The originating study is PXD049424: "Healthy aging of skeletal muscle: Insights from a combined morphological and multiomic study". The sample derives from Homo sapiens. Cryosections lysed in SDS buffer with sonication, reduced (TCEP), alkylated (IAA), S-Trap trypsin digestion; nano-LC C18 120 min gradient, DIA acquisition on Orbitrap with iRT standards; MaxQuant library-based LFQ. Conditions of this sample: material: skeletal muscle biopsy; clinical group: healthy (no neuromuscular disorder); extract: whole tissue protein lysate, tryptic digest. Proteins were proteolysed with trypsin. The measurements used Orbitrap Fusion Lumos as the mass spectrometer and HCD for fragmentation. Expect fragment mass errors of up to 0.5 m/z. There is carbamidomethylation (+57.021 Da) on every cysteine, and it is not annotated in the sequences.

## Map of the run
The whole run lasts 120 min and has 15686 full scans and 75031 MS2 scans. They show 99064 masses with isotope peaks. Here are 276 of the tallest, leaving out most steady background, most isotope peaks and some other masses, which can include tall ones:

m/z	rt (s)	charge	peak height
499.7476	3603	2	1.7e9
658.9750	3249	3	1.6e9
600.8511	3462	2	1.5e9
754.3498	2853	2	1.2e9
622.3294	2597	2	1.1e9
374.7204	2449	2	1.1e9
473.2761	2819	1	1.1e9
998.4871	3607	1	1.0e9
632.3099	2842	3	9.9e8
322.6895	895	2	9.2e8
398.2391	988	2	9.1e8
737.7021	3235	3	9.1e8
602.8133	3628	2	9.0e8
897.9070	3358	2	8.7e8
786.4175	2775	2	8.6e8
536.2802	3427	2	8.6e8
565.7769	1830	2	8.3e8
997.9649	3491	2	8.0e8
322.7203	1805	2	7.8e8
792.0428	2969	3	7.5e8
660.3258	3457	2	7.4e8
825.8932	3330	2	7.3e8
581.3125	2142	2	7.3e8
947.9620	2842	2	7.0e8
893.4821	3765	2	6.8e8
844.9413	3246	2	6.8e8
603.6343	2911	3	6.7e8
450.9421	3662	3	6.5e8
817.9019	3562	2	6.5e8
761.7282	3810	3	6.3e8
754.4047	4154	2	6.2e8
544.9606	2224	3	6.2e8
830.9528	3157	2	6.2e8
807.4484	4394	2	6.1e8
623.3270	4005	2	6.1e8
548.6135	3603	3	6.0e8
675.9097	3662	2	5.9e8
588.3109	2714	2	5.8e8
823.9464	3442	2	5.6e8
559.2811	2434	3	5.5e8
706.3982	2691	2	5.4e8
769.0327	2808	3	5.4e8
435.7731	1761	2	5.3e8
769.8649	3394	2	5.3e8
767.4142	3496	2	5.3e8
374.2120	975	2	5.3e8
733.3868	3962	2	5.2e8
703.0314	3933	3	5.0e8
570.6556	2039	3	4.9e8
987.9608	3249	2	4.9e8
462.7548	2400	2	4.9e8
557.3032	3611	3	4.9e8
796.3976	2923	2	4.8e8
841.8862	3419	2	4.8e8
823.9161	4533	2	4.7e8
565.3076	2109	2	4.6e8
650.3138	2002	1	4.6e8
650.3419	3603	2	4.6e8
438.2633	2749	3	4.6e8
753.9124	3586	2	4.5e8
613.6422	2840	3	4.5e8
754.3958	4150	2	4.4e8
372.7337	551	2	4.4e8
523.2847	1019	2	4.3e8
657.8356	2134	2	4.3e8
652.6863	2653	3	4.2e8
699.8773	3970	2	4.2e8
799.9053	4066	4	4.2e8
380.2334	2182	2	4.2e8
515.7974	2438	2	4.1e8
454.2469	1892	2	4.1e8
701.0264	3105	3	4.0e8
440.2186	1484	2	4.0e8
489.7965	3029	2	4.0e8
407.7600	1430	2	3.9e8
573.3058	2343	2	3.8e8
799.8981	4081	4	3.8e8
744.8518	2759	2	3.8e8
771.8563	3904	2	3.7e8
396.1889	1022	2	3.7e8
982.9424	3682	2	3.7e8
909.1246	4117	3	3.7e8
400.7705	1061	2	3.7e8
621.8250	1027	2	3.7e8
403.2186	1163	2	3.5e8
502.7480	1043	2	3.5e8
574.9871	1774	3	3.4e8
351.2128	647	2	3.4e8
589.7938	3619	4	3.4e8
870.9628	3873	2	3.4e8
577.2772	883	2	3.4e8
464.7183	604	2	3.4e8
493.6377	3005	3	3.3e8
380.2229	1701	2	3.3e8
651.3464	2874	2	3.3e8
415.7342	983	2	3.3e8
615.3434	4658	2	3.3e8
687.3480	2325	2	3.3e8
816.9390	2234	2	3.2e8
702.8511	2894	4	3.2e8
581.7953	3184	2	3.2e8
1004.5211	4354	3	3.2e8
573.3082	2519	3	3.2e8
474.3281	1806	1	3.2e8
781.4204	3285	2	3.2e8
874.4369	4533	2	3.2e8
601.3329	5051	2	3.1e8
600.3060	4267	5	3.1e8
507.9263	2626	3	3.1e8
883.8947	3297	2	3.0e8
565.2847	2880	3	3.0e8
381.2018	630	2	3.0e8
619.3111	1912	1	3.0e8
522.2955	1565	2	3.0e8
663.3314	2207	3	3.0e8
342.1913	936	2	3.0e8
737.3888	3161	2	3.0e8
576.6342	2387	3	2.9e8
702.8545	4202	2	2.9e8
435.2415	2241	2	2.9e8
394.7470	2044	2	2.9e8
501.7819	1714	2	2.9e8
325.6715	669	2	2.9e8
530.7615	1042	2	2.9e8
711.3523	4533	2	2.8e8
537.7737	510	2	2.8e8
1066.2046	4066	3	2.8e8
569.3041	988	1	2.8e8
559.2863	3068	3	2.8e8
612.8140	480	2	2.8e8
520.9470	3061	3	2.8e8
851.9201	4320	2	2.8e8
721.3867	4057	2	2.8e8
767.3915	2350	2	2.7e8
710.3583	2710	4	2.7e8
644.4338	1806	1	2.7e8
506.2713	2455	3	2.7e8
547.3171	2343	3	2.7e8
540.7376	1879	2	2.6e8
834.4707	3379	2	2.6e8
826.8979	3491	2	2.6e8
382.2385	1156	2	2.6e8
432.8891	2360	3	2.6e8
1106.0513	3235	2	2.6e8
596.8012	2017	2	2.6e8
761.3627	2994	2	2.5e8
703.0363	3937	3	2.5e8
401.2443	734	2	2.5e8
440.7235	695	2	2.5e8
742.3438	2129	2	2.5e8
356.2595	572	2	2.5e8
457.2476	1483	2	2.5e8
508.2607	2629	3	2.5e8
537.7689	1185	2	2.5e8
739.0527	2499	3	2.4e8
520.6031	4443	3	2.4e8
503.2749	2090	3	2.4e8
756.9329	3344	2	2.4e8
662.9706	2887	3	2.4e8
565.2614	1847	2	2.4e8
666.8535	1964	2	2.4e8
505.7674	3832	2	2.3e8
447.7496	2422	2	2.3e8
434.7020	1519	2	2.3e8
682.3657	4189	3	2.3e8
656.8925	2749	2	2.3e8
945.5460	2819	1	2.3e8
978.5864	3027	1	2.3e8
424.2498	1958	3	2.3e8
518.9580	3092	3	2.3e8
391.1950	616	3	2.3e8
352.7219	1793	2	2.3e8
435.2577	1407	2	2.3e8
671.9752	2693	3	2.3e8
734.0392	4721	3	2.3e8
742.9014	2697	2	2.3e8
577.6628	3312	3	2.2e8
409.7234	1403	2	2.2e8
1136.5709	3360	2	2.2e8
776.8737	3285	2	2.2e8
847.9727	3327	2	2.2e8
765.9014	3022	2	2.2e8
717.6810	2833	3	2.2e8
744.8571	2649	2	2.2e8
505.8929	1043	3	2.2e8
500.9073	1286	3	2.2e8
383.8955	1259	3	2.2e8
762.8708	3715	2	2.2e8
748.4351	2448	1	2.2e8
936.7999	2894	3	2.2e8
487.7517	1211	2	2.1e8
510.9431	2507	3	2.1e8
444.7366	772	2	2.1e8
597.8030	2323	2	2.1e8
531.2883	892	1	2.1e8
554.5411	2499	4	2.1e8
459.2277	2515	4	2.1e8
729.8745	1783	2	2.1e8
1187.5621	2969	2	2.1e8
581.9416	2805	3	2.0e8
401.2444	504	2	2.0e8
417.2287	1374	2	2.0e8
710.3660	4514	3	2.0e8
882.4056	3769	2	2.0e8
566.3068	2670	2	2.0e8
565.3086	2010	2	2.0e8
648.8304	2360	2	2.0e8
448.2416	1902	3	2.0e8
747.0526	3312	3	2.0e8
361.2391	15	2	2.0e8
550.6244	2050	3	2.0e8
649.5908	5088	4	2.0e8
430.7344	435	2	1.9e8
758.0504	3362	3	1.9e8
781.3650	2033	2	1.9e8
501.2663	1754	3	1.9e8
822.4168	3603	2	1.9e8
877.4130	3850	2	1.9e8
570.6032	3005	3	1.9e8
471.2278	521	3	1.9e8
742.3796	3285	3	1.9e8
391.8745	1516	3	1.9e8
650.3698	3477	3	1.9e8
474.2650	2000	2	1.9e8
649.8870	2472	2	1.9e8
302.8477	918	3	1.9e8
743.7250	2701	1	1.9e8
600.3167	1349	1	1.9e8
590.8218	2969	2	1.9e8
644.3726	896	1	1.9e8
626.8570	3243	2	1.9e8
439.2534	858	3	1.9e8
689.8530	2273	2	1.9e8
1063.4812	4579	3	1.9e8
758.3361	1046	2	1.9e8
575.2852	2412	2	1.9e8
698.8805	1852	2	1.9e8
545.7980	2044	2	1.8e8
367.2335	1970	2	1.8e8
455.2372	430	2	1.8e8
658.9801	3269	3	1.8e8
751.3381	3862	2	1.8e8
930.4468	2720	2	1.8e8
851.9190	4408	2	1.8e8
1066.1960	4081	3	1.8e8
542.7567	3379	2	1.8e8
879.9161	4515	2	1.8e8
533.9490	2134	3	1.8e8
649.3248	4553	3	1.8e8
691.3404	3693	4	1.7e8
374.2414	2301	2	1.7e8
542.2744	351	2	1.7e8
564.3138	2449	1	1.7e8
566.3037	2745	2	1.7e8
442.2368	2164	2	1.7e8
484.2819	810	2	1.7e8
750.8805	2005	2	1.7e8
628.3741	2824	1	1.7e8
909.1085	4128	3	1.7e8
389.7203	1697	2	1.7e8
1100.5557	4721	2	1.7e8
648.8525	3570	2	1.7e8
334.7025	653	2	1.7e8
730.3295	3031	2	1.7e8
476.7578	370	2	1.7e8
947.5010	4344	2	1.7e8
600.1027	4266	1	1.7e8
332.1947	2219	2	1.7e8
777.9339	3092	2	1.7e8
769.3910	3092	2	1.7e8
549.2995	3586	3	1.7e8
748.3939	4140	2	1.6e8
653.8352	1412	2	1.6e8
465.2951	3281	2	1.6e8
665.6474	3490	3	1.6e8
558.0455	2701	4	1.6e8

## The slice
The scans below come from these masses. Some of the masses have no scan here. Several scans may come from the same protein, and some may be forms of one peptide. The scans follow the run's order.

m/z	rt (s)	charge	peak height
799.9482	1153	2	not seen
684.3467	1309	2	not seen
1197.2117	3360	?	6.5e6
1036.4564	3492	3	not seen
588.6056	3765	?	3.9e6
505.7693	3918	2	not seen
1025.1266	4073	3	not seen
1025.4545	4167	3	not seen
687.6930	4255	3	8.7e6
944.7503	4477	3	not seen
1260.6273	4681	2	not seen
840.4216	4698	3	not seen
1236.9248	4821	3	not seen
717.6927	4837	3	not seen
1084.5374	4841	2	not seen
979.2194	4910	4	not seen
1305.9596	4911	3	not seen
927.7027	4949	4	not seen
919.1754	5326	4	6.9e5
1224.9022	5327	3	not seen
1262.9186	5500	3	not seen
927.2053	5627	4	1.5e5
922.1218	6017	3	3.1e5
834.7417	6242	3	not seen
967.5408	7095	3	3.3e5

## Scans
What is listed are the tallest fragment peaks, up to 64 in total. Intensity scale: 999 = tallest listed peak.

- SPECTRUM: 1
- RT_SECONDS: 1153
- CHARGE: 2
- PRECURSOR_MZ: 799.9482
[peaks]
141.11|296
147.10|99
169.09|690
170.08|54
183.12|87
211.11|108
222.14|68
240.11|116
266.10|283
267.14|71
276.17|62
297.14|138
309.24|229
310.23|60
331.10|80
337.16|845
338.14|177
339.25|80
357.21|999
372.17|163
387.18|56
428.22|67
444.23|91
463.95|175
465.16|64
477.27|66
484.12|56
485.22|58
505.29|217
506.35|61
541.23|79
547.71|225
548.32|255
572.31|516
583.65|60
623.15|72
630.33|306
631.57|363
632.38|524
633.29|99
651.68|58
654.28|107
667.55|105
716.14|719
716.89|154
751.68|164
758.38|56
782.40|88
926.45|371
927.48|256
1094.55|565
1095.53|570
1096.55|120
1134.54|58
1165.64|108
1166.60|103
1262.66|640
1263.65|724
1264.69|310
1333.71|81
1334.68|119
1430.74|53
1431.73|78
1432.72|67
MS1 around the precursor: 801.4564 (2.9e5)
Fragment matches: 141.11 = a2 | 147.10 = y1 | 169.09 = b2 | 266.10 = b3 | 276.17 = y2 | 309.24 = a4 | 337.16 = b4 | 387.18 = y3-H2O | 463.95 = y8++ | 477.27 = a6 | 485.22 = b11++ | 505.29 = b6 | 506.35 = b6 13C | 547.71 = y10++ | 630.33 = y5 | 667.55 = y13++ | 716.14 = y14++ | 751.68 = y15++ | 758.38 = y6 | 926.45 = y8 | 927.48 = y8 13C | 1094.55 = y10 | 1165.64 = y11 | 1262.66 = y12 | 1333.71 = y13 | 1430.74 = y14
Best match: PAPAPAPAPAKPKEEK [0.99]
Source protein: Myosin light chain 1/3, skeletal muscle isoform (MYL1, P05976)

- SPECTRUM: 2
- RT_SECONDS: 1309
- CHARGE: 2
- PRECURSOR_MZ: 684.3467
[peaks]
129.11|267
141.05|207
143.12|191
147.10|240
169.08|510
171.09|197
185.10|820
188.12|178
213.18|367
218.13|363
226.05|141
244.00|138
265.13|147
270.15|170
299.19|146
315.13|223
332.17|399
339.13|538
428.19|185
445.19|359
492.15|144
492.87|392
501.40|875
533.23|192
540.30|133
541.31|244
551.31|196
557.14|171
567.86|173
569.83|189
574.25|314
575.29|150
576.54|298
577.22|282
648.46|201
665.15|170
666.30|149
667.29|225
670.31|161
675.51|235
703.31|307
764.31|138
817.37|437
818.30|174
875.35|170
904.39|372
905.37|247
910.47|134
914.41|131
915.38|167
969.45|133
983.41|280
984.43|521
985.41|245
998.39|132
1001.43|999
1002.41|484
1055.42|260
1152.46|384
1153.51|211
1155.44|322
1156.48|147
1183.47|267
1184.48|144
Fragment matches: 129.11 = y1-H2O | 147.10 = y1 | 185.10 = a2 | 213.18 = b2 | 218.13 = y2 | 270.15 = b3 | 315.13 = y3-NH3 | 332.17 = y3 | 339.13 = a4 | 428.19 = y4-NH3 | 445.19 = y4 | 501.40 = y9++ | 533.23 = b6-H2O | 551.31 = b6 | 574.25 = y5 | 575.29 = y5 13C | 665.15 = b7 | 675.51 = precursor-H2O++ | 703.31 = y6 | 817.37 = y7 | 818.30 = y7 13C | 904.39 = y8 | 983.41 = y9-H2O | 984.43 = y9-NH3 | 985.41 = y9-NH3 13C | 1001.43 = y9 | 1002.41 = y9 13C | 1155.44 = y11 | 1156.48 = y11 13C
Best match: VLGN[Ammonia-loss]PSNEELNAK [0.90]
Source protein: Myosin light chain 1/3, skeletal muscle isoform (MYL1, P05976)

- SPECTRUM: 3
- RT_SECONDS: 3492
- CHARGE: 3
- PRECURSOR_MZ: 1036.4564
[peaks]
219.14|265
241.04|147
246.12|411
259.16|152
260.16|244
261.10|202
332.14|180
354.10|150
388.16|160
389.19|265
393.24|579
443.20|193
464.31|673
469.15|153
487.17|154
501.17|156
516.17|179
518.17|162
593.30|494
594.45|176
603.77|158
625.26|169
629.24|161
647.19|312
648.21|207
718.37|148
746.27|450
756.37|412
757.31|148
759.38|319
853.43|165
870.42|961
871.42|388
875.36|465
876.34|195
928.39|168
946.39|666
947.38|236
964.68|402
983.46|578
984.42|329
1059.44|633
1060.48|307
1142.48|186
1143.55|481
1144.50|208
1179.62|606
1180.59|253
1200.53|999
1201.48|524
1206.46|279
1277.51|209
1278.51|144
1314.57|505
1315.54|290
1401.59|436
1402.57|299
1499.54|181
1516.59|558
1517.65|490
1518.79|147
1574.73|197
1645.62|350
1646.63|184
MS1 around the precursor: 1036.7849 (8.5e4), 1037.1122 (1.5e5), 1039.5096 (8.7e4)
Fragment matches: 246.12 = y2 | 260.16 = b2 | 389.19 = b3 | 393.24 = y3 | 464.31 = y4 | 501.17 = b4-NH3 | 518.17 = b4 | 593.30 = y5 | 594.45 = y5 13C | 603.77 = b10++ | 629.24 = b5-H2O | 647.19 = b5 | 746.27 = b6 | 756.37 = y6 | 757.31 = y6 13C | 870.42 = y7 | 871.42 = y7 13C | 875.36 = b7 | 876.34 = b7 13C | 928.39 = b8-H2O | 946.39 = b8 | 947.38 = b8 13C | 983.46 = y8 | 984.42 = y8 13C | 1059.44 = b9 | 1060.48 = b9 13C | 1143.55 = y9 | 1144.50 = y9 13C | 1200.53 = y10 | 1201.48 = y10 13C | 1206.46 = b10 | 1277.51 = b11 | 1278.51 = b11 13C | 1314.57 = y11 | 1315.54 = y11 13C | 1401.59 = y12 | 1402.57 = y12 13C | 1516.59 = y13 | 1517.65 = y13 13C | 1645.62 = y14 | 1646.63 = y14 13C
Best match: MKEEEVEALM[Oxidation]AGQEDSNGCINYEAFVK [0.99]
Source protein: Myosin light chain 1/3, skeletal muscle isoform (MYL1, P05976)

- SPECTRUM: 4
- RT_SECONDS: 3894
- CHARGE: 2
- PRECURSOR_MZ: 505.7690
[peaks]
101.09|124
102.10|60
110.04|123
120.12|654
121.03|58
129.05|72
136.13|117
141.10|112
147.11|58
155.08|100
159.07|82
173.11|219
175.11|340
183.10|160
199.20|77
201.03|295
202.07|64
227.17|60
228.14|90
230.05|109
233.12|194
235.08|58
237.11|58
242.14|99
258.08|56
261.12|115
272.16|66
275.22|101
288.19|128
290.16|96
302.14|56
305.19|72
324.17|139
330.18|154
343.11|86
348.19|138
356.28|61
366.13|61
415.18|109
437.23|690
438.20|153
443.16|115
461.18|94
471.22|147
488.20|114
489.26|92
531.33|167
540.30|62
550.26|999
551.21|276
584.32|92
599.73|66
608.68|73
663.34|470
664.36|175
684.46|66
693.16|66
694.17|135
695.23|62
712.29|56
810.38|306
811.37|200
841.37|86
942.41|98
Fragment matches: 120.12 = Imm-F | 173.11 = a2 | 175.11 = y1 | 183.10 = b2-H2O | 201.03 = b2 | 272.16 = y2-H2O | 290.16 = y2 | 330.18 = b3-H2O | 348.19 = b3 | 437.23 = y3 | 438.20 = y3 13C | 443.16 = b4-H2O | 461.18 = b4 | 550.26 = y4 | 551.21 = y4 13C | 663.34 = y5 | 664.36 = y5 13C | 810.38 = y6 | 811.37 = y6 13C
Best match: EAFLLFDR [0.99]
Source protein: Myosin light chain 1/3, skeletal muscle isoform (MYL1, P05976)

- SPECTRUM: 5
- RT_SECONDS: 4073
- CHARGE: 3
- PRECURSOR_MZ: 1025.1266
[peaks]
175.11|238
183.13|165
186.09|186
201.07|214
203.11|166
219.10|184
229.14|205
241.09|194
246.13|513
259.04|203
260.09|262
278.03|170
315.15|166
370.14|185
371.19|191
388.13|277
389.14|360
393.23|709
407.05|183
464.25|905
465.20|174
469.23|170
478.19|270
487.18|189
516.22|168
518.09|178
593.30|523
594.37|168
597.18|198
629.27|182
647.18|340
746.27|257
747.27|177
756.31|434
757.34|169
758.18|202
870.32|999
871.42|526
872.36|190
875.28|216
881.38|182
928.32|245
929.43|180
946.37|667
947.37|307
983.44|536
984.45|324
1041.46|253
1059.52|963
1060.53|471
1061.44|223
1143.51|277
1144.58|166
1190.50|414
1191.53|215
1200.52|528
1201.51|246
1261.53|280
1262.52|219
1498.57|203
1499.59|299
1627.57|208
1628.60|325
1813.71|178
Against scan 3, this peptide measures about 33.99 Da lighter. Shared peaks include scan 3's y3, y4, y5, y6, y7, y8, y9 and y10.
Fragment matches: 229.14 = y2-NH3 | 246.13 = y2 | 260.09 = b2 | 371.19 = b3-H2O | 389.14 = b3 | 393.23 = y3 | 464.25 = y4 | 465.20 = y4 13C | 518.09 = b4 | 593.30 = y5 | 594.37 = y5 13C | 629.27 = b5-H2O | 647.18 = b5 | 746.27 = b6 | 756.31 = y6 | 757.34 = y6 13C | 870.32 = y7 | 871.42 = y7 13C | 875.28 = b7 | 928.32 = b8-H2O or b17-H2O++ | 946.37 = b8 | 947.37 = b8 13C | 983.44 = y8 | 984.45 = y8 13C | 1041.46 = b9-H2O | 1059.52 = b9 | 1060.53 = b9 13C | 1143.51 = y9 | 1144.58 = y9 13C | 1190.50 = b10 | 1191.53 = b10 13C | 1200.52 = y10 | 1201.51 = y10 13C | 1261.53 = b11 | 1262.52 = b11 13C | 1498.57 = y13 | 1627.57 = y14
Best match: MKEEEVEALMAGQED[Dehydrated]SNGCINYEAFVK [0.55]; MKEEEVEALMAGQEDS[Dehydrated]NGCINYEAFVK [0.25]; MKEEEVEALMAGQE[Dehydrated]DSNGCINYEAFVK [0.10]
Source protein: Myosin light chain 1/3, skeletal muscle isoform (MYL1, P05976)

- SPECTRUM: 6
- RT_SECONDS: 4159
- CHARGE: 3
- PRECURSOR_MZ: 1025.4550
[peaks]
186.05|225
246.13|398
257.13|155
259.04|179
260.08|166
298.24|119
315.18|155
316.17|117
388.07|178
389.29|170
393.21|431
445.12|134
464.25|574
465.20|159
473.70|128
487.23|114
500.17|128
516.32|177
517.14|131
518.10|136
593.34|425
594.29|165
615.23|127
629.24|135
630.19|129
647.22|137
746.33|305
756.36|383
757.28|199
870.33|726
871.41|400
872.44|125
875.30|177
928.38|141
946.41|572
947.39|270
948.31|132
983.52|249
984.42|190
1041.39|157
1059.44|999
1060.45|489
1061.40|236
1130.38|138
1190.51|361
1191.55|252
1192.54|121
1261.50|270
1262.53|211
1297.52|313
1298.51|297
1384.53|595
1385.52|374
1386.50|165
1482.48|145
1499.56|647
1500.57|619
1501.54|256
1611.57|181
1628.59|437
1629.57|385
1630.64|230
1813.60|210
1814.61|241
Against scan 3, the neutral mass is about 33.00 Da lighter. The peaks in common include scan 3's b9, y2, y3, y4, y5, y6, y7 and y8.
Fragment matches: 246.13 = y2 | 393.21 = y3 | 464.25 = y4 | 465.20 = y4 13C | 473.70 = b8++ | 500.17 = b4-H2O | 518.10 = b4 | 593.34 = y5 | 594.29 = y5 13C | 629.24 = b5-H2O | 647.22 = b5 | 746.33 = b6 | 756.36 = y6 | 757.28 = y6 13C | 870.33 = y7 | 871.41 = y7 13C | 875.30 = b7 | 928.38 = b8-H2O | 946.41 = b8 | 947.39 = b8 13C | 983.52 = y8 | 984.42 = y8 13C | 1041.39 = b9-H2O | 1059.44 = b9 | 1060.45 = b9 13C | 1190.51 = b10 | 1191.55 = b10 13C | 1261.50 = b11 | 1262.53 = b11 13C | 1297.52 = y11 | 1298.51 = y11 13C | 1384.53 = y12 | 1385.52 = y12 13C | 1499.56 = y13 | 1500.57 = y13 13C | 1628.59 = y14 | 1629.57 = y14 13C | 1813.60 = y16 | 1814.61 = y16 13C
Best match: MKEEEVEALMAGQEDSN[Ammonia-loss]GCINYEAFVK [0.70]
Source protein: Myosin light chain 1/3, skeletal muscle isoform (MYL1, P05976), if the peptide is right

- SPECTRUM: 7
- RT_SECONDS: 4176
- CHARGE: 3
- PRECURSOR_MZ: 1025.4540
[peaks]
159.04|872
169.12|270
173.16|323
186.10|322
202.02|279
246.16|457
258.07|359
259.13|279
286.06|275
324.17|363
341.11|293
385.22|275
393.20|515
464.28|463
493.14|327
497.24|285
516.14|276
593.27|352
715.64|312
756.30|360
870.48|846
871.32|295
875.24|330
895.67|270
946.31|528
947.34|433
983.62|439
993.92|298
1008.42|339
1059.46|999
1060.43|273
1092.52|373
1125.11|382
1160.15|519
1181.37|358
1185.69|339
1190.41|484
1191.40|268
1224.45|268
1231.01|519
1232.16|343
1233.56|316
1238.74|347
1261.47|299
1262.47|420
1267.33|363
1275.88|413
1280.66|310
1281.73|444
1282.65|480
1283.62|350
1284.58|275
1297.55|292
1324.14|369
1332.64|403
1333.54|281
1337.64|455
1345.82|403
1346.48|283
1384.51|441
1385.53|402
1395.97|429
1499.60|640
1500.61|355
Relative to scan 3, this peptide measures about 33.01 Da lighter. Shared peaks include that scan's b9, y2, y3, y4, y5, y6, y7 and y8.
Fragment matches: 246.16 = y2 | 324.17 = b5++ | 393.20 = y3 | 464.28 = y4 | 593.27 = y5 | 756.30 = y6 | 870.48 = y7 | 871.32 = y7 13C | 875.24 = b7 | 946.31 = b8 | 983.62 = y8 | 1008.42 = y18++ | 1059.46 = b9 | 1060.43 = b9 13C | 1160.15 = b21++ | 1190.41 = b10 | 1191.40 = b10 13C | 1261.47 = b11 | 1297.55 = y11 | 1384.51 = y12 | 1385.53 = y12 13C | 1499.60 = y13 | 1500.61 = y13 13C
Best match: MKEEEVEALMAGQEDSN[Ammonia-loss]GCINYEAFVK [0.70]
Source protein: Myosin light chain 1/3, skeletal muscle isoform (MYL1, P05976), if the peptide is right

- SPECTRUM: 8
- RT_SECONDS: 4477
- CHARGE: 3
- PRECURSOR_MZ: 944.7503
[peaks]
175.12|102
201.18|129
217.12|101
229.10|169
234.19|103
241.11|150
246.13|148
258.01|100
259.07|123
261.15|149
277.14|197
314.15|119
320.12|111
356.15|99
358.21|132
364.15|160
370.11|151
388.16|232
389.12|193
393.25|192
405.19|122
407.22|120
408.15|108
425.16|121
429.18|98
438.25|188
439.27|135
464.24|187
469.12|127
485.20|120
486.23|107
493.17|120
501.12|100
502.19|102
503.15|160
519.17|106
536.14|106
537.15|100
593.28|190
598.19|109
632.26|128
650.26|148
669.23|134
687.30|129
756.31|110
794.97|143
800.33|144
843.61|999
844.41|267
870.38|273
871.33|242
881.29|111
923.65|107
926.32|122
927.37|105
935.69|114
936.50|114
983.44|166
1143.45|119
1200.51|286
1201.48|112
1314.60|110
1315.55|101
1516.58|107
Relative to scan 3, the neutral mass is about 275.12 Da lighter. The peaks in common include that scan's y5, y6, y7, y8, y9, y10, y11 and y13.
Fragment matches: 229.10 = y2-NH3 | 241.11 = b2-H2O | 246.13 = y2 | 259.07 = b2 | 370.11 = b3-H2O | 388.16 = b3 | 393.25 = y3 | 464.24 = y4 | 469.12 = b4-H2O | 593.28 = y5 | 598.19 = b5-H2O | 669.23 = b6-H2O | 687.30 = b6 | 756.31 = y6 | 800.33 = b7 | 870.38 = y7 | 983.44 = y8 | 1143.45 = y9 | 1200.51 = y10 | 1201.48 = y10 13C | 1314.60 = y11 | 1315.55 = y11 13C | 1516.58 = y13
Best match: EEEVEALMAGQEDSNGCINYEAFVK [0.99]
Source protein: Myosin light chain 1/3, skeletal muscle isoform (MYL1, P05976)

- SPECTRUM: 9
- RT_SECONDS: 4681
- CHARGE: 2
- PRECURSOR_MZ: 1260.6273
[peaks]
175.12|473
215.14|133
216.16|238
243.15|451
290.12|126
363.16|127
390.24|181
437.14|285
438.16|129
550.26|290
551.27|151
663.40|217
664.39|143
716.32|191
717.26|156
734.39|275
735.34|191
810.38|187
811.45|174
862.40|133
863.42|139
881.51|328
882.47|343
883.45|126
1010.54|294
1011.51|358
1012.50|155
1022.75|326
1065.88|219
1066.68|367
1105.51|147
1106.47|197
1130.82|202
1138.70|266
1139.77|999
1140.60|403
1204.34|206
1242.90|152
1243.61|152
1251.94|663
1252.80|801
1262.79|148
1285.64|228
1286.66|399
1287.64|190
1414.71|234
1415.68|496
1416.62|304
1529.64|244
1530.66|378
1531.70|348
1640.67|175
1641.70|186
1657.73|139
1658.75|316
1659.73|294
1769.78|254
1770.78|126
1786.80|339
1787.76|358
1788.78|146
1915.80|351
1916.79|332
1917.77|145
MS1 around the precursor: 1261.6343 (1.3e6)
Fragment matches: 175.12 = y1 | 215.14 = a2 | 243.15 = b2 | 290.12 = y2 | 390.24 = b3 | 437.14 = y3 | 550.26 = y4 | 663.40 = y5 | 716.32 = b6-H2O | 734.39 = b6 | 810.38 = y6 | 862.40 = b7 | 863.42 = y7-H2O | 881.51 = y7 | 1010.54 = y8 | 1022.75 = y16++ | 1065.88 = y17++ | 1106.47 = b9 | 1138.70 = y9 | 1139.77 = y18++ | 1204.34 = y19++ | 1251.94 = precursor-H2O++ | 1285.64 = y10 | 1414.71 = y11 | 1529.64 = y12 | 1640.67 = y13-H2O | 1658.75 = y13 | 1659.73 = y13 13C | 1769.78 = y14-NH3 | 1770.78 = y14-NH3 13C | 1786.80 = y14 | 1787.76 = y14 13C | 1915.80 = y15 | 1916.79 = y15 13C
Best match: IEFSKEQQ[Deamidated]DEFKEAFLLFDR [0.45]; IEFSKEQ[Deamidated]QDEFKEAFLLFDR [0.25]; IEFSKEQQDEFKEAFLLFDR at M+1 [0.05]
Source protein: Myosin light chain 1/3, skeletal muscle isoform (MYL1, P05976), if the peptide is right

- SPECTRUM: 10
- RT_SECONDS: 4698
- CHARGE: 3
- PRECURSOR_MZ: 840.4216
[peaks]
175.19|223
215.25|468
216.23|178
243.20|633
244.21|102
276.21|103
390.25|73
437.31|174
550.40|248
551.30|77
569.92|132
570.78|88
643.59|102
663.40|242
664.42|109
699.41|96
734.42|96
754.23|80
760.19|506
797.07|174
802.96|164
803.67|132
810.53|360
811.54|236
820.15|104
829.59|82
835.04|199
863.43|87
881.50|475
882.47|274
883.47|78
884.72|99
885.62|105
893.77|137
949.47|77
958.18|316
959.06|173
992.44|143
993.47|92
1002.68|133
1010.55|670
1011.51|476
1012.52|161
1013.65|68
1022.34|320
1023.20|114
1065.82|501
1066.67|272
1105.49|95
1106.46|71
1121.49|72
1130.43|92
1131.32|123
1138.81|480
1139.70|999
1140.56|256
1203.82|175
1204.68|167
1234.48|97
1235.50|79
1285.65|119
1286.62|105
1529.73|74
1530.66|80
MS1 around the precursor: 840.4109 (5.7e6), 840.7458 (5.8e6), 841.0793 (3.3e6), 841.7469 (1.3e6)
Compared with scan 4, this peptide measures about 1508.72 Da heavier. Shared peaks include that scan's y1, y3, y4, y5 and y6.
Fragment matches: 175.19 = y1 | 215.25 = a2 | 243.20 = b2 | 390.25 = b3 | 437.31 = y3 | 550.40 = y4 | 551.30 = y4 13C | 569.92 = y9++ | 643.59 = y10++ | 663.40 = y5 | 664.42 = y5 13C | 734.42 = b6 | 760.19 = y18+++ | 802.96 = y19+++ | 810.53 = y6 | 811.54 = y6 13C | 820.15 = b13++ | 829.59 = y13++ | 881.50 = y7 | 882.47 = y7 13C | 884.72 = y14-H2O++ | 893.77 = y14++ | 958.18 = y15++ | 1010.55 = y8 | 1011.51 = y8 13C | 1022.34 = y16++ | 1065.82 = y17++ | 1105.49 = b9 | 1106.46 = b9 13C | 1138.81 = y9 | 1203.82 = y19++ | 1234.48 = b10 | 1235.50 = b10 13C | 1285.65 = y10 | 1286.62 = y10 13C | 1529.73 = y12 | 1530.66 = y12 13C
Best match: IEFSKEQQDEFKEAFLLFDR [0.99]
Source protein: Myosin light chain 1/3, skeletal muscle isoform (MYL1, P05976)

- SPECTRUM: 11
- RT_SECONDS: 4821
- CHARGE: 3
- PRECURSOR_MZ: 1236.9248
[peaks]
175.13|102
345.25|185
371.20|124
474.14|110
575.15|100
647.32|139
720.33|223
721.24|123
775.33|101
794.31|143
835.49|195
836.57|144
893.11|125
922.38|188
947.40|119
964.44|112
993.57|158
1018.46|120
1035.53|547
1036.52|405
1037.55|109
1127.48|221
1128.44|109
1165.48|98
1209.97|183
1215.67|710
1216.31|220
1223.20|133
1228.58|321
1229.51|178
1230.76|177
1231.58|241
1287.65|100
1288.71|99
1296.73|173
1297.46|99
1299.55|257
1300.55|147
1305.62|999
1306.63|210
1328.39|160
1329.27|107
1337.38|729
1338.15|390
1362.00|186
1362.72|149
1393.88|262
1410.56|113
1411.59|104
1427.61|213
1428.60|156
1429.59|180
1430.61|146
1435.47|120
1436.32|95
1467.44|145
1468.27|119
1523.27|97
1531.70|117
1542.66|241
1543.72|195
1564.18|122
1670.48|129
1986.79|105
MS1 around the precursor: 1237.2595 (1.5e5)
Fragment matches: 175.13 = y1 | 345.25 = y3 | 371.20 = b3 | 474.14 = y4 | 647.32 = b5 | 720.33 = y6 | 721.24 = y6 13C | 775.33 = b6 | 835.49 = y7 | 922.38 = b7 | 947.40 = y8-NH3 | 964.44 = y8 | 1018.46 = b8-NH3 | 1035.53 = b8 | 1036.52 = b8 13C | 1127.48 = y9 | 1128.44 = y9 13C | 1215.67 = y21++ | 1228.58 = y10 | 1229.51 = y10 13C | 1299.55 = y11 | 1300.55 = y11 13C | 1337.38 = y23++ | 1410.56 = b11 | 1531.70 = y26++ | 1543.72 = y13 | 1986.79 = y17
Best match: KIEFEQFLPM[Oxidation]MQAISNNKDQ[Deamidated]ATYEDFVEGLR [0.30]; KIEFEQFLPM[Oxidation]MQAISN[Deamidated]NKDQATYEDFVEGLR [0.20]; KIEFEQFLP[Oxidation]MMQAISN[Deamidated]NKDQATYEDFVEGLR [0.15]; KIEFEQFLPMM[Oxidation]QAISN[Deamidated]NKDQATYEDFVEGLR [0.10]
Source protein: Myosin light chain 1/3, skeletal muscle isoform (MYL1, P05976), if the peptide is right

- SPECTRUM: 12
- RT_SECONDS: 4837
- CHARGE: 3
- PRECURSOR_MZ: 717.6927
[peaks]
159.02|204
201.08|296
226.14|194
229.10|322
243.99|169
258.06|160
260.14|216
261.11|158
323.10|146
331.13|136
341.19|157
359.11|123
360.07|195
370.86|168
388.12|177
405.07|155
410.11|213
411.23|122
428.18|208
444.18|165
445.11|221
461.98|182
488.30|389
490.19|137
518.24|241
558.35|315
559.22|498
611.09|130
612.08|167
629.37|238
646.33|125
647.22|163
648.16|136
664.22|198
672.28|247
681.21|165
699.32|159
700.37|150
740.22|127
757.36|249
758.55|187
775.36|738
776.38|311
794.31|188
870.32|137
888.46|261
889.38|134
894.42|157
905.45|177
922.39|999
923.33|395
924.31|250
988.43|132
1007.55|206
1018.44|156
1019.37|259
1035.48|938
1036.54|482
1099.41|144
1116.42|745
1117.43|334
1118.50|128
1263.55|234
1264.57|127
Fragment matches: 261.11 = y2 | 388.12 = b6++ | 445.11 = y4 | 461.98 = b7++ | 518.24 = b4 | 558.35 = y5 | 559.22 = y10++ | 629.37 = y6 | 647.22 = b5 | 757.36 = y7 | 775.36 = b6 | 776.38 = b6 13C | 870.32 = y8-H2O | 888.46 = y8 | 889.38 = y8 13C | 894.42 = a7 | 922.39 = b7 | 923.33 = b7 13C | 1007.55 = a8 | 1018.44 = b8-NH3 | 1019.37 = y9 | 1035.48 = b8 | 1036.54 = b8 13C | 1099.41 = y10-NH3 | 1116.42 = y10 | 1117.43 = y10 13C | 1263.55 = b10 | 1264.57 = b10 13C
Best match: KIEFEQFLPMMQAISN[Ammonia-loss]NK [0.55]; KIEFEQFLPMMQAISNN[Ammonia-loss]K [0.20]
Source protein: Myosin light chain 1/3, skeletal muscle isoform (MYL1, P05976), if the peptide is right

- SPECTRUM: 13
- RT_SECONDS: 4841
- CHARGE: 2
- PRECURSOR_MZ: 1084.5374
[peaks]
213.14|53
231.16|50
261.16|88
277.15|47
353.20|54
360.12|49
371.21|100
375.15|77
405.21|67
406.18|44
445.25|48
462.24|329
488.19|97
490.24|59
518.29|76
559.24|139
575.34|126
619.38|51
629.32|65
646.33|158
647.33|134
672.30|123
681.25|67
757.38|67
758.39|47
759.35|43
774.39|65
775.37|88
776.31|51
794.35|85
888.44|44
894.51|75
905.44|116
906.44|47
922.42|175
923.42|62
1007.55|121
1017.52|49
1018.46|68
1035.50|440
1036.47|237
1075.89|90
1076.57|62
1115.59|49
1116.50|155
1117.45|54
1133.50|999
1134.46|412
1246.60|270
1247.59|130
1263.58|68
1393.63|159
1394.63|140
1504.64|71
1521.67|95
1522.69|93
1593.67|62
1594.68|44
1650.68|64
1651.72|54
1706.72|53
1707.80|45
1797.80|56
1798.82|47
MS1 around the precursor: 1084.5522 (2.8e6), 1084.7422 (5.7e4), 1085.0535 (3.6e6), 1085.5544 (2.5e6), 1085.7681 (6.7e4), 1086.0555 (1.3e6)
Fragment matches: 261.16 = y2 | 353.20 = b3-H2O | 371.21 = b3 | 375.15 = y3 | 445.25 = y4-NH3 | 462.24 = y4 | 490.24 = a4 | 518.29 = b4 | 575.34 = y5 | 619.38 = a5 | 646.33 = y6 | 647.33 = b5 | 774.39 = y7 | 775.37 = b6 | 776.31 = b6 13C | 888.44 = y8-NH3 | 894.51 = a7 | 905.44 = y8 or b7-NH3 | 922.42 = b7 | 923.42 = b7 13C | 1007.55 = a8 | 1017.52 = b8-H2O | 1035.50 = b8 | 1036.47 = y9 | 1116.50 = y10-NH3 | 1117.45 = y10-NH3 13C | 1133.50 = y10 | 1134.46 = y10 13C | 1246.60 = y11 | 1247.59 = y11 13C | 1263.58 = b10 | 1393.63 = y12 | 1521.67 = y13 | 1593.67 = b13 | 1594.68 = b13 13C | 1650.68 = y14 | 1651.72 = y14 13C | 1706.72 = b14 | 1707.80 = b14 13C | 1797.80 = y15 | 1798.82 = y15 13C
Best match: KIEFEQFLPMMQAISNNK [0.90]
Source protein: Myosin light chain 1/3, skeletal muscle isoform (MYL1, P05976)

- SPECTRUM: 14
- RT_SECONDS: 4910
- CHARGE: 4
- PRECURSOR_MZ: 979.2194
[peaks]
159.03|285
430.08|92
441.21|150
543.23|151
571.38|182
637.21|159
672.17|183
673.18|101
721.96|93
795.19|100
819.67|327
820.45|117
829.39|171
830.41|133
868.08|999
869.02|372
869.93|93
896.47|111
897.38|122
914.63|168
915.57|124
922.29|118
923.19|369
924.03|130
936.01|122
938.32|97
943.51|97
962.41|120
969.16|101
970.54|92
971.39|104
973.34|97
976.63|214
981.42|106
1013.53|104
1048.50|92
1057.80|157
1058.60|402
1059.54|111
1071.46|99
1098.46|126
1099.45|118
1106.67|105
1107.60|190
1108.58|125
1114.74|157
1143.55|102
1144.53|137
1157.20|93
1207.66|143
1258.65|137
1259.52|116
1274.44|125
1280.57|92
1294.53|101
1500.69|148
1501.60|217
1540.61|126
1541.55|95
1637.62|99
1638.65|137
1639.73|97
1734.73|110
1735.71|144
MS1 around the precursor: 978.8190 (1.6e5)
Fragment matches: 159.03 = Imm-W | 441.21 = y3 | 571.38 = b5 | 637.21 = y5 | 819.67 = y13++ | 829.39 = b7 | 868.08 = y14++ | 976.63 = y16++ | 1013.53 = b9 | 1057.80 = y17++ | 1114.74 = y18++ | 1143.55 = y9 | 1144.53 = b10 | 1207.66 = y19++ | 1258.65 = b11 | 1259.52 = b11 13C | 1280.57 = y10 | 1500.69 = b13 | 1540.61 = y12 | 1541.55 = y12 13C | 1637.62 = y13 | 1734.73 = y14 | 1735.71 = y14 13C
Best match: KVLMVEEPSMNLEWLYGCPPPYHTFEEPVYMK [0.99]
Source protein: Cytochrome c oxidase subunit 1 (MT-CO1, P00395)

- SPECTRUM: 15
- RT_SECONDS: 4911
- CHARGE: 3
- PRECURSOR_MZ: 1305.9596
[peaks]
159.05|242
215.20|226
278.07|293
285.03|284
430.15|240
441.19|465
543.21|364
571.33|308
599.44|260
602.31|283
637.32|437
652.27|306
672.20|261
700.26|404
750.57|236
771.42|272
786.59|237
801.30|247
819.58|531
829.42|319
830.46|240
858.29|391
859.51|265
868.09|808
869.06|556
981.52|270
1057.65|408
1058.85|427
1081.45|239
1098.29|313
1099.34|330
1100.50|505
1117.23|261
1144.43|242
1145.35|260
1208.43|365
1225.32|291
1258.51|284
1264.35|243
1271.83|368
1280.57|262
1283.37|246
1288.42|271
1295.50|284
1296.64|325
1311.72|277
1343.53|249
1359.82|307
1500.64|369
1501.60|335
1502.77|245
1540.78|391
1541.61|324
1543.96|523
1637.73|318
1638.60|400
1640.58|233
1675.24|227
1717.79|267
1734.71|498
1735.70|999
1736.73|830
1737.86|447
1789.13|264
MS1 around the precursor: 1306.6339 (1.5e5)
Fragment matches: 159.05 = Imm-W | 278.07 = y2 | 441.19 = y3 | 571.33 = b5 | 637.32 = y5 | 700.26 = b6 | 801.30 = a7 | 819.58 = y13++ | 829.42 = b7 | 868.09 = y14++ | 1057.65 = y17++ | 1081.45 = b18-H2O++ | 1144.43 = b10 | 1258.51 = b11 | 1271.83 = y20++ | 1280.57 = y10 | 1500.64 = b13 | 1501.60 = b13 13C | 1540.78 = y12 | 1541.61 = y12 13C | 1637.73 = y13 | 1717.79 = y14-NH3 | 1734.71 = y14
Best match: KVLMVEEPSMNLEWLYGCPPPYHTFEEPVYMK at M+2 [0.99]
Source protein: Cytochrome c oxidase subunit 1 (MT-CO1, P00395)

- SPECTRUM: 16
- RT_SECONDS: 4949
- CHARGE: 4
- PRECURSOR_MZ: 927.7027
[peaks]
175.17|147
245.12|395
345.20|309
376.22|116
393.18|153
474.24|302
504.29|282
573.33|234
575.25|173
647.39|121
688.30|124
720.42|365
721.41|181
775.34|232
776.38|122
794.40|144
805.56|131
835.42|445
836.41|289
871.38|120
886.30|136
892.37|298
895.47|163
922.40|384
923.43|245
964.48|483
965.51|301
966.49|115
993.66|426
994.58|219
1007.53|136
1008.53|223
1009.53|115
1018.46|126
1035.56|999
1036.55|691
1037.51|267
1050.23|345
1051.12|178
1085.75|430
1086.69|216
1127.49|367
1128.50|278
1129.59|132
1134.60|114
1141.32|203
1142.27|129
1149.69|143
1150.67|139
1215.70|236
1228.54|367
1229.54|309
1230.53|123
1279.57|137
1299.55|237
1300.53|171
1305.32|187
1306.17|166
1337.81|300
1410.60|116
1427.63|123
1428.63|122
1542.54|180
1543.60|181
Compared with scan 13, the neutral mass is about 1539.72 Da heavier. The peaks in common include scan 13's b5, b6, b7 and b8.
Fragment matches: 175.17 = y1 | 345.20 = y3 | 474.24 = y4 | 573.33 = y5 | 647.39 = b5 | 720.42 = y6 | 721.41 = y6 13C | 775.34 = b6 | 776.38 = b6 13C | 805.56 = b13++ | 835.42 = y7 | 836.41 = y7 13C | 922.40 = b7 | 923.43 = b7 13C | 964.48 = y8 | 965.51 = y8 13C | 993.66 = y17++ | 1007.53 = a8 | 1018.46 = b8-NH3 | 1035.56 = b8 | 1036.55 = b8 13C | 1050.23 = y18++ | 1085.75 = y19++ | 1127.49 = y9 | 1128.50 = y9 13C | 1149.69 = y20++ | 1228.54 = y10 | 1229.54 = y10 13C | 1279.57 = b10 or y22-H2O++ | 1299.55 = y11 | 1300.53 = y11 13C | 1410.60 = b11 or y12-NH3 | 1427.63 = y12 | 1428.63 = y12 13C | 1542.54 = y13 | 1543.60 = y13 13C
Best match: KIEFEQFLPM[Oxidation]MQAISNNKDQATYEDFVEGLR [0.70]; KIEFEQFLPMM[Oxidation]QAISNNKDQATYEDFVEGLR [0.25]
Source protein: Myosin light chain 1/3, skeletal muscle isoform (MYL1, P05976)

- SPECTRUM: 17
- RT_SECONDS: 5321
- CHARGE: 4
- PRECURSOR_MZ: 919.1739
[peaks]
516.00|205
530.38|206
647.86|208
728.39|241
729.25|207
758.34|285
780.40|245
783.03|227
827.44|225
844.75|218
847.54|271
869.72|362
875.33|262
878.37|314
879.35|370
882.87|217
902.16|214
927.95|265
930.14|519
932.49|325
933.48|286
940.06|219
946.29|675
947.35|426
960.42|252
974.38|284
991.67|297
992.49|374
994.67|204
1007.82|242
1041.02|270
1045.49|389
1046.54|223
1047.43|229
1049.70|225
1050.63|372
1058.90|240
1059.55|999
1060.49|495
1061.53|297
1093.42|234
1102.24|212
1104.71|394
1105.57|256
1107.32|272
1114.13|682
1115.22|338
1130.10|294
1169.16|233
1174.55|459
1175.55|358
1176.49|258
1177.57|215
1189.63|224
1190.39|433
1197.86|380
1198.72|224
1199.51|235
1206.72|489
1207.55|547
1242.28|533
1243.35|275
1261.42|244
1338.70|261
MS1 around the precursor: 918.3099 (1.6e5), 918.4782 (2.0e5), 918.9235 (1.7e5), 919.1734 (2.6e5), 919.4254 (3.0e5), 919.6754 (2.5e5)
Fragment matches: 530.38 = b9++ | 728.39 = y6 | 783.03 = y13++ | 827.44 = y7 | 875.33 = b7 | 946.29 = b8 or b17++ | 974.38 = y8 | 1045.49 = y9 | 1046.54 = y9 13C | 1049.70 = y18++ | 1059.55 = b9 | 1060.49 = b9 13C | 1114.13 = y19++ | 1174.55 = y10 | 1175.55 = y10 13C | 1190.39 = b10 | 1206.72 = y21++ | 1242.28 = y22++ | 1261.42 = b11
Best match: MKEEEVEALMAGQEDSNGCINYEAFVKHIMSI at M+1 [0.70]; MKEEEVEALMAGQEDSN[Deamidated]GCINYEAFVKHIMSI [0.15]
Source protein: Myosin light chain 1/3, skeletal muscle isoform (MYL1, P05976)

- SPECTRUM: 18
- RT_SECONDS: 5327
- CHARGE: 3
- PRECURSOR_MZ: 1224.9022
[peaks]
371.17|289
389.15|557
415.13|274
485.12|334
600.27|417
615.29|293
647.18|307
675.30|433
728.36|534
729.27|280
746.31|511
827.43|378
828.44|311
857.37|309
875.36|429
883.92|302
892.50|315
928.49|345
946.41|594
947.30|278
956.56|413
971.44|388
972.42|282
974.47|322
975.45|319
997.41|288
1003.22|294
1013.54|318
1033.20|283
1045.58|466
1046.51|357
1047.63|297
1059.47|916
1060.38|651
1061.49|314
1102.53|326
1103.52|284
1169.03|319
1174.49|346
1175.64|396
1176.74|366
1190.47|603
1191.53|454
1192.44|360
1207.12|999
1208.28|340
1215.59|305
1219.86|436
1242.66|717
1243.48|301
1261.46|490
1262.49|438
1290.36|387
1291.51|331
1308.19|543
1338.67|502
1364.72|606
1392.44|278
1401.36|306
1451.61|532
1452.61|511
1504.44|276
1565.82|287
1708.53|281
Relative to scan 3, the neutral mass is about 565.34 Da heavier. The peaks in common include that scan's b3, b5, b6, b7 and b9.
Fragment matches: 371.17 = b3-H2O | 389.15 = b3 | 600.27 = y5 | 647.18 = b5 | 728.36 = y6 | 746.31 = b6 | 827.43 = y7 | 857.37 = b7-H2O | 875.36 = b7 | 946.41 = b8 or b17++ | 974.47 = y8 | 1045.58 = y9 | 1046.51 = y9 13C | 1059.47 = b9 | 1060.38 = b9 13C | 1174.49 = y10 | 1190.47 = b10 | 1191.53 = b10 13C | 1261.46 = b11 | 1262.49 = b11 13C | 1451.61 = y12 | 1452.61 = y12 13C
Best match: MKEEEVEALMAGQEDSNGCINYEAFVKHIMSI [0.90]
Source protein: Myosin light chain 1/3, skeletal muscle isoform (MYL1, P05976)

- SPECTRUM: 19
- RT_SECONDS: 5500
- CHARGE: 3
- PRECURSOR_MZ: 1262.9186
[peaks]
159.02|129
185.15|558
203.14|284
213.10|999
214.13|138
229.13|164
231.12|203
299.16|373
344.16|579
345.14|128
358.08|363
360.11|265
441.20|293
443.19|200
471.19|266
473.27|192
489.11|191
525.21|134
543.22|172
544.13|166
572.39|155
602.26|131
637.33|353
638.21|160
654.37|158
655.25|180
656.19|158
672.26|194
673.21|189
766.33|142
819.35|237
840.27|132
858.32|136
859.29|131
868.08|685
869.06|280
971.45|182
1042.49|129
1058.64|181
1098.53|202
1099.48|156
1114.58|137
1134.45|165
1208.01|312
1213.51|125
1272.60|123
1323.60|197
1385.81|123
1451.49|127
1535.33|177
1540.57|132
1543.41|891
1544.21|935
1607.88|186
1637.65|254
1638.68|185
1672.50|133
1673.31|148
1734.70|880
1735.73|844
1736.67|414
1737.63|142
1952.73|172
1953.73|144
Fragment matches: 159.02 = Imm-W | 185.15 = a2 | 213.10 = b2 | 344.16 = b3 | 441.20 = y3 | 443.19 = b4 | 572.39 = y9++ or b5 | 637.33 = y5 | 638.21 = y5 13C | 766.33 = y6 | 819.35 = y13++ | 868.08 = y14++ | 1042.49 = y8 | 1114.58 = y18++ or b19-H2O++ | 1208.01 = y19++ | 1385.81 = y22++ | 1451.49 = y23++ | 1540.57 = y12 | 1543.41 = y25++ | 1607.88 = y26++ | 1637.65 = y13 | 1638.68 = y13 13C | 1672.50 = y27++ | 1734.70 = y14 | 1735.73 = y14 13C
Best match: VLMVEEPSMNLEWLYGCPPPYHTFEEPVYMK at M+1 [0.70]
Source protein: Cytochrome c oxidase subunit 1 (MT-CO1, P00395), if the peptide is right

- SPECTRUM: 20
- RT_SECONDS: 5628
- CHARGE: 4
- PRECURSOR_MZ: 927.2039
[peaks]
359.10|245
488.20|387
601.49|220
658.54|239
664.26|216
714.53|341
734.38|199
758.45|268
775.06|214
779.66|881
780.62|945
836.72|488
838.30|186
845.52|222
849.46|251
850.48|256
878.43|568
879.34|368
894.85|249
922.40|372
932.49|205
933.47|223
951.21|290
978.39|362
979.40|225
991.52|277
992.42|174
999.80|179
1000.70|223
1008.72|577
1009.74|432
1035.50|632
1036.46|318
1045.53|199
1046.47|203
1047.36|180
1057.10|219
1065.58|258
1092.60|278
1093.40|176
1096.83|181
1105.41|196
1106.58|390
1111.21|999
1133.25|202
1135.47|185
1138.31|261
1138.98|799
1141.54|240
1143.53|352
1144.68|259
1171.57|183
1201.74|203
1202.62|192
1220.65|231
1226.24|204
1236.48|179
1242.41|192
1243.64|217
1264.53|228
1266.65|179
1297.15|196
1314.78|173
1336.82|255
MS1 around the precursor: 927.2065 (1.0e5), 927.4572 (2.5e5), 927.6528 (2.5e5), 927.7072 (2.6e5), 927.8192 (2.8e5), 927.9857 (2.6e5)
Fragment matches: 359.10 = y3 | 488.20 = y4 | 734.38 = y6 | 849.46 = y7 | 922.40 = b7 | 978.39 = y8 | 979.40 = y8 13C | 991.52 = y17-H2O++ or b25+++ | 1000.70 = y17++ | 1035.50 = b8 | 1036.46 = b8 13C | 1057.10 = y18++ | 1092.60 = y19++ | 1133.25 = b19++ | 1141.54 = y9 | 1242.41 = y10
Best match: KIEFEQFLPMMQAISNNKDQATYEDFVEGLR[Methyl] [0.50]; KIEFEQFLPMMQAISNNKDQATYEDFVE[Methyl]GLR [0.35]
Source protein: Myosin light chain 1/3, skeletal muscle isoform (MYL1, P05976)

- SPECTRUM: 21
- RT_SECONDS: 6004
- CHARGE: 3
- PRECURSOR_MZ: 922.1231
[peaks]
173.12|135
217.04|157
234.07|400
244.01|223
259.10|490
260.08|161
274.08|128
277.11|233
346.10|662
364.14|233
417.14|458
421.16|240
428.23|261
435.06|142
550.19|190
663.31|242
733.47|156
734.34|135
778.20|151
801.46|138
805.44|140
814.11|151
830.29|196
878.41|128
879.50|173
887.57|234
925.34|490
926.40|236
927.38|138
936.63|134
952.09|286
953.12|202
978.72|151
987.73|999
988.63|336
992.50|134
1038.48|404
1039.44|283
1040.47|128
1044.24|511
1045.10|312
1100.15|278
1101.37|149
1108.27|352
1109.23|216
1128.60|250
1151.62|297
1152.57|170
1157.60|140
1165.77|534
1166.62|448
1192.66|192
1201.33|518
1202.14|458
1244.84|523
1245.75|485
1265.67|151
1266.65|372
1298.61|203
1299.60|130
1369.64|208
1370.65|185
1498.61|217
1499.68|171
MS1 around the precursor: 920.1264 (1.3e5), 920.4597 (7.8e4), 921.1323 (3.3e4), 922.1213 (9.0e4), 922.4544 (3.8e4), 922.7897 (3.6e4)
Fragment matches: 217.04 = y2-NH3 | 234.07 = y2 | 259.10 = b2-H2O | 277.11 = b2 | 346.10 = b3-H2O | 364.14 = b3 | 417.14 = b4-H2O | 435.06 = b4 | 550.19 = b5 | 663.31 = y6 | 778.20 = y7 | 814.11 = y14++ | 830.29 = y22+++ | 887.57 = y15++ | 925.34 = y8 | 926.40 = y8 13C | 952.09 = y16++ | 987.73 = y17++ | 1038.48 = y9 | 1039.44 = y9 13C | 1044.24 = y18++ | 1108.27 = y19++ | 1151.62 = y10 | 1152.57 = y10 13C | 1165.77 = y20++ | 1201.33 = y21++ | 1244.84 = y22++ | 1298.61 = y11 | 1299.60 = y11 13C | 1369.64 = y12 | 1370.65 = y12 13C | 1498.61 = y13 | 1499.68 = y13 13C
Best match: [Acetyl]-SFSADQIAEFKEAFLLFDRTGDSK [0.99]
Source protein: a variant or close relative of Myosin light chain 1/3, skeletal muscle isoform (MYL1, P05976)

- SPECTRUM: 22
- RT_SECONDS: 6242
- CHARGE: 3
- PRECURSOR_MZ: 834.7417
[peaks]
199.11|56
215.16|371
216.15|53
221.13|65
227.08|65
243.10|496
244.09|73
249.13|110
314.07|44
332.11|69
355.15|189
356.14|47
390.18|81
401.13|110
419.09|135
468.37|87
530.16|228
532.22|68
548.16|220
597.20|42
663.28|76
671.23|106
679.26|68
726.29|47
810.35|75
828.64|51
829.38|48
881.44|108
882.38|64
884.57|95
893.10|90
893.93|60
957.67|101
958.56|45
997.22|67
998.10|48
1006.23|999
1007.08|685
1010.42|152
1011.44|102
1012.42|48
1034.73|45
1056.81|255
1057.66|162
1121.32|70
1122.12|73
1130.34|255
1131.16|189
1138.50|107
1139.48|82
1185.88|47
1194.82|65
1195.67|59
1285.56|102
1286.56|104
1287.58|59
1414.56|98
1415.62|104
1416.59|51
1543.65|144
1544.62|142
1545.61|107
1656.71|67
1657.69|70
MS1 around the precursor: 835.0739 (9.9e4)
Fragment matches: no assignments
Best match: unassigned

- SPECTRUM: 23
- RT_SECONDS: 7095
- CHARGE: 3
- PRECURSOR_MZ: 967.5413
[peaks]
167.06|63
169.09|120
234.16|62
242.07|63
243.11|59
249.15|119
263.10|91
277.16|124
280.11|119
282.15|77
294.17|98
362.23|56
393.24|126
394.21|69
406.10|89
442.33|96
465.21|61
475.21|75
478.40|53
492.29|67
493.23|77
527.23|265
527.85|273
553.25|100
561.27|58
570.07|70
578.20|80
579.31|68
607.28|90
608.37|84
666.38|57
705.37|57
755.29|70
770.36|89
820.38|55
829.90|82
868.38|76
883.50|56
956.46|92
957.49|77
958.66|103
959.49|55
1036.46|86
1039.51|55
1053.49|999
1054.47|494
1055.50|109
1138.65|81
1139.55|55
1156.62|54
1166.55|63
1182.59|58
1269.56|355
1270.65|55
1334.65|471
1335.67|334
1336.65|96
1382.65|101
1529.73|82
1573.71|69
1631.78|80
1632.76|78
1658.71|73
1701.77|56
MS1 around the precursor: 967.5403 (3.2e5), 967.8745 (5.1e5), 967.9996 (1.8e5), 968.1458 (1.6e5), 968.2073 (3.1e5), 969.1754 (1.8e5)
Fragment matches: 242.07 = b2 | 442.33 = y4 or b8++ | 527.23 = y10++ | 770.36 = b7 | 883.50 = b8 | 956.46 = y9 | 1036.46 = y10-NH3 | 1039.51 = b10-H2O | 1053.49 = y10 | 1054.47 = y10 13C | 1138.65 = b11-H2O | 1156.62 = b11 | 1166.55 = y11 | 1269.56 = b12 | 1270.65 = b12 13C | 1334.65 = y13 | 1335.67 = y13 13C | 1631.78 = y16 | 1632.76 = y16 13C
Best match: IQNPVAFLSSVLPSLPAIPPTNAMGLPR [0.90]
Source protein: Myopalladin (MYPN, Q86TC9)

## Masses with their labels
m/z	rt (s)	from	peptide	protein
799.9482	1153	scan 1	PAPAPAPAPAKPKEEK	MYL1
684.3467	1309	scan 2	VLGN[Ammonia-loss]PSNEELNAK	MYL1
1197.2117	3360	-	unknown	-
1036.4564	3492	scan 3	MKEEEVEALM[Oxidation]AGQEDSNGCINYEAFVK	MYL1
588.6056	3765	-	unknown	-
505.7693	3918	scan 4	EAFLLFDR	MYL1
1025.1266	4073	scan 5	MKEEEVEALMAGQED[Dehydrated]SNGCINYEAFVK (site uncertain)	MYL1
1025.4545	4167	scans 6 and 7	MKEEEVEALMAGQEDSN[Ammonia-loss]GCINYEAFVK (uncertain)	MYL1, if the peptide is right
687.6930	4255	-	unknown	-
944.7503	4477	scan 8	EEEVEALMAGQEDSNGCINYEAFVK	MYL1
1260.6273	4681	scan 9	IEFSKEQQ[Deamidated]DEFKEAFLLFDR (only a guess)	MYL1, if the peptide is right
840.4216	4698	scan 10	IEFSKEQQDEFKEAFLLFDR	MYL1
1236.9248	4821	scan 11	KIEFEQFLPM[Oxidation]MQAISNNKDQ[Deamidated]ATYEDFVEGLR (only a guess)	MYL1, if the peptide is right
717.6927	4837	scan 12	KIEFEQFLPMMQAISN[Ammonia-loss]NK (uncertain)	MYL1, if the peptide is right
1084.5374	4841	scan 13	KIEFEQFLPMMQAISNNK	MYL1
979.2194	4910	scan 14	KVLMVEEPSMNLEWLYGCPPPYHTFEEPVYMK	MT-CO1
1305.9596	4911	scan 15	KVLMVEEPSMNLEWLYGCPPPYHTFEEPVYMK at M+2	MT-CO1
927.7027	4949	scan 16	KIEFEQFLPM[Oxidation]MQAISNNKDQATYEDFVEGLR (site uncertain)	MYL1
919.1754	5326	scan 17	MKEEEVEALMAGQEDSNGCINYEAFVKHIMSI at M+1 (uncertain)	MYL1
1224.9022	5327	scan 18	MKEEEVEALMAGQEDSNGCINYEAFVKHIMSI	MYL1
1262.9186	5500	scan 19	VLMVEEPSMNLEWLYGCPPPYHTFEEPVYMK at M+1 (uncertain)	MT-CO1, if the peptide is right
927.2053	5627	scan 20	KIEFEQFLPMMQAISNNKDQATYEDFVEGLR[Methyl] (site uncertain)	MYL1
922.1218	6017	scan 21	[Acetyl]-SFSADQIAEFKEAFLLFDRTGDSK	a variant or close relative of MYL1
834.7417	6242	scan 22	unknown	-
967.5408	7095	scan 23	IQNPVAFLSSVLPSLPAIPPTNAMGLPR	MYPN

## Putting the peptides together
- Scans 1, 2, 3, 4, 5, 8, 10, 13, 16, 17, 18, 20 and 21: 10 peptides of Myosin light chain 1/3, skeletal muscle isoform (MYL1, P05976) or of its close relatives. Scans 6, 7, 9, 11 and 12 may belong here too.